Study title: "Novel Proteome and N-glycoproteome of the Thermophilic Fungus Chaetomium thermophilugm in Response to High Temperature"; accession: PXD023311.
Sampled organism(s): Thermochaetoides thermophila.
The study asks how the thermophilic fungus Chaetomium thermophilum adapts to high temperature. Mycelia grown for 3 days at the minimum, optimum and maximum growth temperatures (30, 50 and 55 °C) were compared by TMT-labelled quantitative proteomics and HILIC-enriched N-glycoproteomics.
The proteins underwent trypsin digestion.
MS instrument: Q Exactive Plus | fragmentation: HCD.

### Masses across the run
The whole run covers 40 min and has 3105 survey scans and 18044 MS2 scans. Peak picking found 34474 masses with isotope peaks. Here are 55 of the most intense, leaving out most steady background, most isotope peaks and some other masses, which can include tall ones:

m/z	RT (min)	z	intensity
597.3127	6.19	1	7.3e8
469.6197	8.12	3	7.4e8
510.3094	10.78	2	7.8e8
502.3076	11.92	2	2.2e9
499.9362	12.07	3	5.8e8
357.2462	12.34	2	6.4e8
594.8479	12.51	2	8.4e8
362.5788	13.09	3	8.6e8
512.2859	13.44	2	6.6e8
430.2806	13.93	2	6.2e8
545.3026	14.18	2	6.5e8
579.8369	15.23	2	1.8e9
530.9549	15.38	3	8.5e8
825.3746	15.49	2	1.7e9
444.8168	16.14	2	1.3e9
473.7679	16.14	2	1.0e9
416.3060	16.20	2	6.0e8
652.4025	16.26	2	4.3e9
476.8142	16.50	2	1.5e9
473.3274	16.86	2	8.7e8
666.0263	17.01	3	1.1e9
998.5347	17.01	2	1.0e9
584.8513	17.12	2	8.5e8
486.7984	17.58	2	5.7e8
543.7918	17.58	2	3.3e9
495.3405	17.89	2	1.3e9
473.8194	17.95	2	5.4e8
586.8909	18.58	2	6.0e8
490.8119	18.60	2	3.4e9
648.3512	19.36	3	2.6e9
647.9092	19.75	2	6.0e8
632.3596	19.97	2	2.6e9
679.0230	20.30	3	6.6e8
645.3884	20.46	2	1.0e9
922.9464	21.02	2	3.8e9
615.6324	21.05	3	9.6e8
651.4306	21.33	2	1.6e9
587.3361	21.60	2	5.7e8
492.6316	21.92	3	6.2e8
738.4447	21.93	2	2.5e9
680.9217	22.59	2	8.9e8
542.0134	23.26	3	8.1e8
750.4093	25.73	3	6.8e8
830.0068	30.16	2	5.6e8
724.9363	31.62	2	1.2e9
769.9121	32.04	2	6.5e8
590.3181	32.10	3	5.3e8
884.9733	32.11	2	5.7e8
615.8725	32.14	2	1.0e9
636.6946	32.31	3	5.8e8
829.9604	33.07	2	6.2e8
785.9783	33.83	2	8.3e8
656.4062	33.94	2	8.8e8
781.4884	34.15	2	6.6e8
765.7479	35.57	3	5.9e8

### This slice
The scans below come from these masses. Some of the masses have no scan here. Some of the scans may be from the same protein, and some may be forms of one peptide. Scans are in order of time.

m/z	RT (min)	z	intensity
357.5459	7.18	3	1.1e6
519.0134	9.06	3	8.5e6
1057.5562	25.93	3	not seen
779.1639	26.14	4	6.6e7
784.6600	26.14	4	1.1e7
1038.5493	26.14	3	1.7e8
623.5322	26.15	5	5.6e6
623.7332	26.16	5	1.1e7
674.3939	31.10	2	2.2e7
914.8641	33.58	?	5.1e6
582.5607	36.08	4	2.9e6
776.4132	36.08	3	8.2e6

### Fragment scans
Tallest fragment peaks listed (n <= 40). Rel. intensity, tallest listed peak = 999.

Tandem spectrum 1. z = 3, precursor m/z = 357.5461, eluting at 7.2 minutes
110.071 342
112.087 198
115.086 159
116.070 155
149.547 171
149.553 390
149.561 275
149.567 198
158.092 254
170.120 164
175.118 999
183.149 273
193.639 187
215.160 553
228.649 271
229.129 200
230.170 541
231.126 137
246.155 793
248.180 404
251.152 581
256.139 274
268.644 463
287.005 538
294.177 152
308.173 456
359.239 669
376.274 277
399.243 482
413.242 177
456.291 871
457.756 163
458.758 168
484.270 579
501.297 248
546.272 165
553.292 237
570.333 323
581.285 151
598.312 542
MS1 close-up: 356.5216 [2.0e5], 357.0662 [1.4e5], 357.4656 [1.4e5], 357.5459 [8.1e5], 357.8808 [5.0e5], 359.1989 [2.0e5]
Matches:
- (+229.16)-RDNPIAR, probability 0.99
Labelled peaks: y1 = 175.118, y4 = 456.291, y2 = 246.155, y3 = 359.239, b2^2 = 251.152, b2-17 = 484.270, b3-17 = 598.312, intact tag = 230.170, b3^2 = 308.173, y5 = 570.333, y4^2 = 228.649, y1-17 = 158.092, b2 = 501.297, y2-17 = 229.129, immonium R-17 = 112.087, b1^2 = 193.639, b5^2 = 413.242

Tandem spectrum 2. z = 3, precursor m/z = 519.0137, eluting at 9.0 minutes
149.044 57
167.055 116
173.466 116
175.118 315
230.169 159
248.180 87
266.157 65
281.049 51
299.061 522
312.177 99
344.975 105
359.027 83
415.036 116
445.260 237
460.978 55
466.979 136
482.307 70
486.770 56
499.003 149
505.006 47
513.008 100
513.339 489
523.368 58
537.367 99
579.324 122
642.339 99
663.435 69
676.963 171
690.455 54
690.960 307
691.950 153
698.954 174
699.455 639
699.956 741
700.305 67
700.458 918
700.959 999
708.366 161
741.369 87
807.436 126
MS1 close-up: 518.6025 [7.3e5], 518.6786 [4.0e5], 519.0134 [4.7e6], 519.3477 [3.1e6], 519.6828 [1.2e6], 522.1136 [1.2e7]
Matches: no reliable match

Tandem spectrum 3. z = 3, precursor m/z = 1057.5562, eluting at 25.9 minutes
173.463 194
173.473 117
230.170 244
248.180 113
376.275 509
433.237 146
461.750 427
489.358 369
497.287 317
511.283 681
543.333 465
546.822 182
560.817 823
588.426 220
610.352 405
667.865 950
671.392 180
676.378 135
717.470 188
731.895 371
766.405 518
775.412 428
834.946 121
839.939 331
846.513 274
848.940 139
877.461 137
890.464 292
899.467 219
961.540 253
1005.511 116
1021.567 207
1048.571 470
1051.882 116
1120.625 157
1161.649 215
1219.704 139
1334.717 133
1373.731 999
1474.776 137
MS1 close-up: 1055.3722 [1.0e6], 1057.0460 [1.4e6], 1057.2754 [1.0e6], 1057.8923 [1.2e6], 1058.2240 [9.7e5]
Matches:
- (+229.16)-VVDQH(+57.02)GVVVDQSFTPDLSDEEVIK(+229.16), probability 0.90
Labelled peaks: y10 = 1373.731, b10^2 = 667.865, b8^2 = 560.817, b7^2 = 511.283, b12-18^2 = 766.405, y1 = 376.275, y7 = 1048.571, b3 = 543.333, b12^2 = 775.412, b6^2 = 461.750, b9^2 = 610.352, b11^2 = 731.895, y2 = 489.358, b13-18^2 = 839.939, b14-18^2 = 890.464, y5 = 846.513, y6 = 961.540, intact tag = 230.170, y3 = 588.426, b14^2 = 899.467, y8 = 1161.649, b7 = 1021.567, y4 = 717.470, b4 = 671.392, b8 = 1120.625, b5^2 = 433.237, b9 = 1219.704, b13^2 = 848.940, y11 = 1474.776, b10 = 1334.717, b16^2 = 1005.511, parent-17^3 = 1051.882

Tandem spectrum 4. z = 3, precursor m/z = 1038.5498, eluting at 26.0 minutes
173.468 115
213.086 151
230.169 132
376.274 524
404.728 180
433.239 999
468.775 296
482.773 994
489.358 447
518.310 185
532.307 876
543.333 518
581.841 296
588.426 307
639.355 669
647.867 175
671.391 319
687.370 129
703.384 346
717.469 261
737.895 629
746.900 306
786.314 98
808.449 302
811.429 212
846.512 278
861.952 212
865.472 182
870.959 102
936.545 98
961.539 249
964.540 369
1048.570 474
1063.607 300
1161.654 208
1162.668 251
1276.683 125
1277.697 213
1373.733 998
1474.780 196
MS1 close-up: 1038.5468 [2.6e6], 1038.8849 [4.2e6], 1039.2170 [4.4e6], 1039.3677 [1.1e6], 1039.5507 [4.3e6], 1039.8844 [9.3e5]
Relative to scan 3, the neutral mass is about 57.02 Da lighter. Shared peaks include scan 3's y3, y4, y5, y6, y7, y8, y10 and y11. Shifted by that mass, divided by the ion's charge: scan 3's b5^2 to 404.728, b6^2 to 433.239, b7 to 964.540, b7^2 to 482.773, b8 to 1063.607.
Matches:
- (+229.16)-VVDQHGVVVDQSFTPDLSDEEVIK(+229.16), probability 0.99
Labelled peaks: b6^2 = 433.239, y10 = 1373.733, b7^2 = 482.773, b8^2 = 532.307, b10^2 = 639.355, y11^2 = 737.895, y1 = 376.274, b3 = 543.333, y7 = 1048.570, y2 = 489.358, b7 = 964.540, b11^2 = 703.384, b4 = 671.391, y3 = 588.426, b12^2 = 746.900, b5 = 808.449, b8 = 1063.607, b9^2 = 581.841, y5 = 846.512, y4 = 717.469, b9 = 1162.668, y6 = 961.539, b10 = 1277.697, y12^2 = 811.429, b14-18^2 = 861.952, y8 = 1161.654, y11 = 1474.780, b6 = 865.472, b5^2 = 404.728, int. PD = 213.086, intact tag = 230.169, y10^2 = 687.370, y9 = 1276.683, b14^2 = 870.959, a7 = 936.545

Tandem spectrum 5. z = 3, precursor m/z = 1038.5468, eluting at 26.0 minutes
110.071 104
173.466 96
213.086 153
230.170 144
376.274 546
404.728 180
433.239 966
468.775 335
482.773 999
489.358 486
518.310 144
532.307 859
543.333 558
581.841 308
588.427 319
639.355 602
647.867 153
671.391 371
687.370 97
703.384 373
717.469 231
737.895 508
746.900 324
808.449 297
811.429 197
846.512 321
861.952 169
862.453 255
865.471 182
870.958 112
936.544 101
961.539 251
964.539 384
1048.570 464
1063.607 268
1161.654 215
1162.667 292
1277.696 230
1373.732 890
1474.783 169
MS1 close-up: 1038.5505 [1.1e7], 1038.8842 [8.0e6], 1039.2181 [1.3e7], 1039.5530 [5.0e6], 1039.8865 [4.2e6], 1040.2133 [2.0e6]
The same precursor as scan 4 and at about the same time. Recurring here: that scan's y6, y7, y8, y10, y10^2, y11, y11^2 and y12^2.
Matches:
- (+229.16)-VVDQHGVVVDQSFTPDLSDEEVIK(+229.16), probability 0.99
Labelled peaks: b7^2 = 482.773, b6^2 = 433.239, y10 = 1373.732, b8^2 = 532.307, b10^2 = 639.355, b3 = 543.333, y1 = 376.274, y11^2 = 737.895, y2 = 489.358, y7 = 1048.570, b7 = 964.539, b11^2 = 703.384, b4 = 671.391, b12^2 = 746.900, y5 = 846.512, y3 = 588.427, b9^2 = 581.841, b5 = 808.449, b9 = 1162.667, b8 = 1063.607, b14-18^2 M+1 = 862.453, y6 = 961.539, y4 = 717.469, b10 = 1277.696, y8 = 1161.654, y12^2 = 811.429, b6 = 865.471, b5^2 = 404.728, y11 = 1474.783, b14-18^2 = 861.952, int. PD = 213.086, intact tag = 230.170, b14^2 = 870.958, immonium H = 110.071, a7 = 936.544, y10^2 = 687.370

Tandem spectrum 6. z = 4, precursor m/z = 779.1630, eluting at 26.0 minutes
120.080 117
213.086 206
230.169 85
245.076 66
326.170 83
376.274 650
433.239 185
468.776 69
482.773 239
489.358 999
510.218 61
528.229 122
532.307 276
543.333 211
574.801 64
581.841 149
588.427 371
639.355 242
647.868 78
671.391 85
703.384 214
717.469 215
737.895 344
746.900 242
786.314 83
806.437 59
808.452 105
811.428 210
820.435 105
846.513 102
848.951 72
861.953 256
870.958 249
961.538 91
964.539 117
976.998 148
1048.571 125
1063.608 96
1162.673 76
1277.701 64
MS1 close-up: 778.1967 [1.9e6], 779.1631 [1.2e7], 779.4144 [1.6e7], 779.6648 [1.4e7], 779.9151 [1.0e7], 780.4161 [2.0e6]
Same neutral mass as scan 5, in a different charge state and at about the same time. The peaks in common include that scan's y2, y3, y4, y5, y6, y7, y11^2 and y12^2.
Matches:
- (+229.16)-VVDQHGVVVDQSFTPDLSDEEVIK(+229.16), probability 0.99
Labelled peaks: y2 = 489.358, y1 = 376.274, y3 = 588.427, y11^2 = 737.895, b8^2 = 532.307, b14-18^2 = 861.953, b14^2 = 870.958, b10^2 = 639.355, b12^2 = 746.900, b7^2 = 482.773, y4 = 717.469, b11^2 = 703.384, b3 = 543.333, y12^2 = 811.428, int. PD = 213.086, b6^2 = 433.239, b9^2 = 581.841, b16^2 = 976.998, y7 = 1048.571, int. PDLSD = 528.229, immonium F = 120.080, b7 = 964.539, b5 = 808.452, b13^2 = 820.435, y5 = 846.513, b8 = 1063.608, y6 = 961.538, intact tag = 230.169, b4 = 671.391, int. PDL = 326.170, b9 = 1162.673, int. DE = 245.076, b10 = 1277.701

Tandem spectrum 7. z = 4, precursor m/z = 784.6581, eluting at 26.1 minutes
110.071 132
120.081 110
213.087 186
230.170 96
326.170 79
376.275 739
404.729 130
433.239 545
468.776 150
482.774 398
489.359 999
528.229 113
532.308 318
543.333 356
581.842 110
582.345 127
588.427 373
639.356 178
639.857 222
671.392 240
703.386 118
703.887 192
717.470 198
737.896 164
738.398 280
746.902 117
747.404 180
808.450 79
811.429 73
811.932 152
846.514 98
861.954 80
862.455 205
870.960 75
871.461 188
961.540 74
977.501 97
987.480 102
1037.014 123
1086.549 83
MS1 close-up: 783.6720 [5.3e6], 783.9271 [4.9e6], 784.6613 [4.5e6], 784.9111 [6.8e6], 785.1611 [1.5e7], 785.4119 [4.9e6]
Against scan 4, the neutral mass is about 21.98 Da heavier. Shared peaks include that scan's b12^2, b14^2, y1, y2, y3, y4, y5 and y6.
Matches:
- (+229.16)-VVDQHGVVVDQSFTPDLSDEEVIK(+229.16) with a sodium ion in place of a proton (+21.982 Da) (unlocalised), probability 0.90
Labelled peaks: y2 = 489.359, y1 = 376.275, b6^2 = 433.239, b7^2 = 482.774, y3 = 588.427, b3 = 543.333, b8^2 = 532.308, b12-18^2 M+1 = 738.398, b4 = 671.392, b10^2 M+1 = 639.857, y4 = 717.470, b11^2 M+1 = 703.887, b12^2 M+1 = 747.404, b10^2 = 639.356, b12-18^2 = 737.896, immonium H = 110.071, b5^2 = 404.729, b9^2 M+1 = 582.345, y16^2 = 1037.014, b11^2 = 703.386, b12^2 = 746.902, b9^2 = 581.842, immonium F = 120.081, y15^2 = 987.480, y5 = 846.514, intact tag = 230.170, y17^2 = 1086.549, b14-18^2 = 861.954, b5 = 808.450, b14^2 = 870.960, y6 = 961.540, b13-18^2 = 811.429

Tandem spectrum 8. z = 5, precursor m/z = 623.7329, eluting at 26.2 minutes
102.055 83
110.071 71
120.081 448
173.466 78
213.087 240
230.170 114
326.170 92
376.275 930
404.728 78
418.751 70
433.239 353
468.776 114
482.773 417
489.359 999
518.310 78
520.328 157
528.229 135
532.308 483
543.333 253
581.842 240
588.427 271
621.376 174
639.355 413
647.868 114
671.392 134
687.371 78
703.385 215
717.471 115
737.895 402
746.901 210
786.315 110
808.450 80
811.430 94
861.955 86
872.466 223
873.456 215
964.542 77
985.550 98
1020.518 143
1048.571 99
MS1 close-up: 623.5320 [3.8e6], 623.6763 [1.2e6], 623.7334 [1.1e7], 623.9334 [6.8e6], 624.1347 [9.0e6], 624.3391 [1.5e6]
Matches:
- (+229.16)-VVDQHGVVVDQSFTPDLSDEEVIK(+229.16) picked at isotope +1, probability 0.99
Labelled peaks: y2 = 489.359, y1 = 376.275, b8^2 = 532.308, immonium F = 120.081, b7^2 = 482.773, b10^2 = 639.355, y11^2 = 737.895, b6^2 = 433.239, y3 = 588.427, b3 = 543.333, b9^2 = 581.842, int. PD = 213.087, b11^2 = 703.385, b12^2 = 746.901, int. PDLSD = 528.229, b4 = 671.392, y4 = 717.471, intact tag = 230.170, y7 = 1048.571, y12^2 = 811.430, int. PDL = 326.170, b14-18^2 = 861.955, immonium E = 102.055, b5 = 808.450, b5^2 = 404.728, y10^2 = 687.371, b7 = 964.542, immonium H = 110.071

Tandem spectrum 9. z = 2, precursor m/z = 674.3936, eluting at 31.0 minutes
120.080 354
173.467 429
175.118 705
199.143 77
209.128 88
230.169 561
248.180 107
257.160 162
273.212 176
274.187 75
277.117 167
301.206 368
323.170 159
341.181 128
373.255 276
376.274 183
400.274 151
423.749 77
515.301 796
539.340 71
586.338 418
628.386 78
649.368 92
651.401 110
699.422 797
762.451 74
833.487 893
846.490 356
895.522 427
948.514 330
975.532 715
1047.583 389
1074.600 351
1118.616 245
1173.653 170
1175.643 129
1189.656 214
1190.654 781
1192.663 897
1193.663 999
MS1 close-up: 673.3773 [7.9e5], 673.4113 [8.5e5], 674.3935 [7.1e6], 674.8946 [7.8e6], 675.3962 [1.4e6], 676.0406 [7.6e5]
Matches:
- (+229.16)-AVDAIFEVVR, probability 0.99
Labelled peaks: y7 = 833.487, b5 = 699.422, b3 = 515.301, b7 = 975.532, y1 = 175.118, intact tag = 230.169, b4 = 586.338, y9 = 1047.583, b1 = 301.206, b6 = 846.490, immonium F = 120.080, b8 = 1074.600, y8 = 948.514, y3 = 373.255, a1 = 273.212, int. FE = 277.117, y2-17 = 257.160, b2 = 400.274, y5 = 649.368, int. VV = 199.143, y2 = 274.187, y6 = 762.451

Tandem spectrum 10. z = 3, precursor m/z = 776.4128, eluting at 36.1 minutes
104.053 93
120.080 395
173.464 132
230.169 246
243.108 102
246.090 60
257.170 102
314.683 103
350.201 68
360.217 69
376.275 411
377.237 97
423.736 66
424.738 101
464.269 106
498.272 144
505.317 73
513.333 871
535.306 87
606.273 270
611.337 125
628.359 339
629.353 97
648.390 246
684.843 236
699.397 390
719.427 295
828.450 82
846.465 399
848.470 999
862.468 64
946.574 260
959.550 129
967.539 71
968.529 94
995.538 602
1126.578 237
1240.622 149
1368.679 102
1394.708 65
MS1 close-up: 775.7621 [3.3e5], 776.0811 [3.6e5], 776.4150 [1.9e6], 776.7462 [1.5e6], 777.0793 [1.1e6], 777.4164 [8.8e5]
Matches:
- (+229.16)-GFTLAEFMNQLFAN(+0.98)HK(+229.16), probability 0.99
Labelled peaks: b6 = 848.470, y2 = 513.333, b7 = 995.538, y1 = 376.275, y5 = 846.465, immonium F = 120.080, y4 = 699.397, y3 = 628.359, b5 = 719.427, intact tag = 230.169, b4 = 648.390, b8 = 1126.578, b9 = 1240.622, y6 = 959.550, y3-17 = 611.337, y3^2 = 314.683, b10 = 1368.679, int. NQ = 243.108, y2^2 = 257.170, immonium M = 104.053, b3 = 535.306, a7 = 967.539, y4^2 = 350.201, y5^2 = 423.736, int. MN = 246.090

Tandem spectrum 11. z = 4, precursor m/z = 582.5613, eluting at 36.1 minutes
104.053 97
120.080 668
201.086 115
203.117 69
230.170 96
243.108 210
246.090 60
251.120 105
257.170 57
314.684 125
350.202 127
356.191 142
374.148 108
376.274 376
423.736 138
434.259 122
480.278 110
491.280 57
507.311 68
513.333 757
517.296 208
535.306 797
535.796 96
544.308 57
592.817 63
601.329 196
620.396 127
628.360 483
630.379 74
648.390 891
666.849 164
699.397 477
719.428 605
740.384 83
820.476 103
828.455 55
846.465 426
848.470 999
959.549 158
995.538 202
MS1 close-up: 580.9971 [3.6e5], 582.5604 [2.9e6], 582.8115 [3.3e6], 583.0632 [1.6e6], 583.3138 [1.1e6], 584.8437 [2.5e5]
The same neutral mass as scan 10, at another charge and at about the same time. Recurring here: scan 10's y2^2, y3, y3^2, y4, y4^2, y5, y5^2 and y6.
Matches:
- (+229.16)-GFTLAEFMNQLFAN(+0.98)HK(+229.16), probability 0.99
Labelled peaks: b6 = 848.470, b4 = 648.390, b3 = 535.306, y2 = 513.333, immonium F = 120.080, b5 = 719.428, y3 = 628.360, y4 = 699.397, y5 = 846.465, y1 = 376.274, int. NQ = 243.108, b3-18 = 517.296, b7 = 995.538, y8^2 = 601.329, y9^2 = 666.849, y6 = 959.549, int. NQL = 356.191, y5^2 = 423.736, a4 = 620.396, y4^2 = 350.202, y3^2 = 314.684, b2 = 434.259, int. AE = 201.086, y6^2 = 480.278, int. MNQ = 374.148, a6 = 820.476, immonium M = 104.053, intact tag = 230.170, y7-17^2 = 535.796, y10^2 = 740.384, b4-18 = 630.379, a3 = 507.311, y8-17^2 = 592.817, int. MN = 246.090, y2^2 = 257.170, y7^2 = 544.308

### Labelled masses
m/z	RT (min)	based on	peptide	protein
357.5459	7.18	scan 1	(+229.16)-RDNPIAR	2-oxoisovalerate dehydrogenase subunit alpha (G0S8V2)
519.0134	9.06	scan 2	unknown	-
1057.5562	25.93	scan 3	(+229.16)-VVDQH(+57.02)GVVVDQSFTPDLSDEEVIK(+229.16)	2-oxoisovalerate dehydrogenase subunit alpha (G0S8V2)
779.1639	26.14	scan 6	(+229.16)-VVDQHGVVVDQSFTPDLSDEEVIK(+229.16)	2-oxoisovalerate dehydrogenase subunit alpha (G0S8V2)
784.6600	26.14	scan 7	(+229.16)-VVDQHGVVVDQSFTPDLSDEEVIK(+229.16), carrying a sodium ion in place of a proton (+21.982 Da) at an undetermined site	2-oxoisovalerate dehydrogenase subunit alpha (G0S8V2)
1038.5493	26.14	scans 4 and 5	(+229.16)-VVDQHGVVVDQSFTPDLSDEEVIK(+229.16)	2-oxoisovalerate dehydrogenase subunit alpha (G0S8V2)
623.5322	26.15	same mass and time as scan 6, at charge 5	(+229.16)-VVDQHGVVVDQSFTPDLSDEEVIK(+229.16)	2-oxoisovalerate dehydrogenase subunit alpha (G0S8V2)
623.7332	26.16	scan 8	(+229.16)-VVDQHGVVVDQSFTPDLSDEEVIK(+229.16) picked at isotope +1	2-oxoisovalerate dehydrogenase subunit alpha (G0S8V2)
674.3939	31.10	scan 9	(+229.16)-AVDAIFEVVR	Obg-like ATPase 1 (G0SDX2)
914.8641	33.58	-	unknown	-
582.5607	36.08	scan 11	(+229.16)-GFTLAEFMNQLFAN(+0.98)HK(+229.16)	2-oxoisovalerate dehydrogenase subunit alpha (G0S8V2)
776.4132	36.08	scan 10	(+229.16)-GFTLAEFMNQLFAN(+0.98)HK(+229.16)	2-oxoisovalerate dehydrogenase subunit alpha (G0S8V2)

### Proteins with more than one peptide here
- Scans 1, 3, 4, 5, 6, 7, 8, 10 and 11: 3 peptides of 2-oxoisovalerate dehydrogenase subunit alpha (CTHT_0043530, G0S8V2, Chaetomium thermophilum). These scans cover residues 86-109, 173-188 and 369-375 of its 508 residues.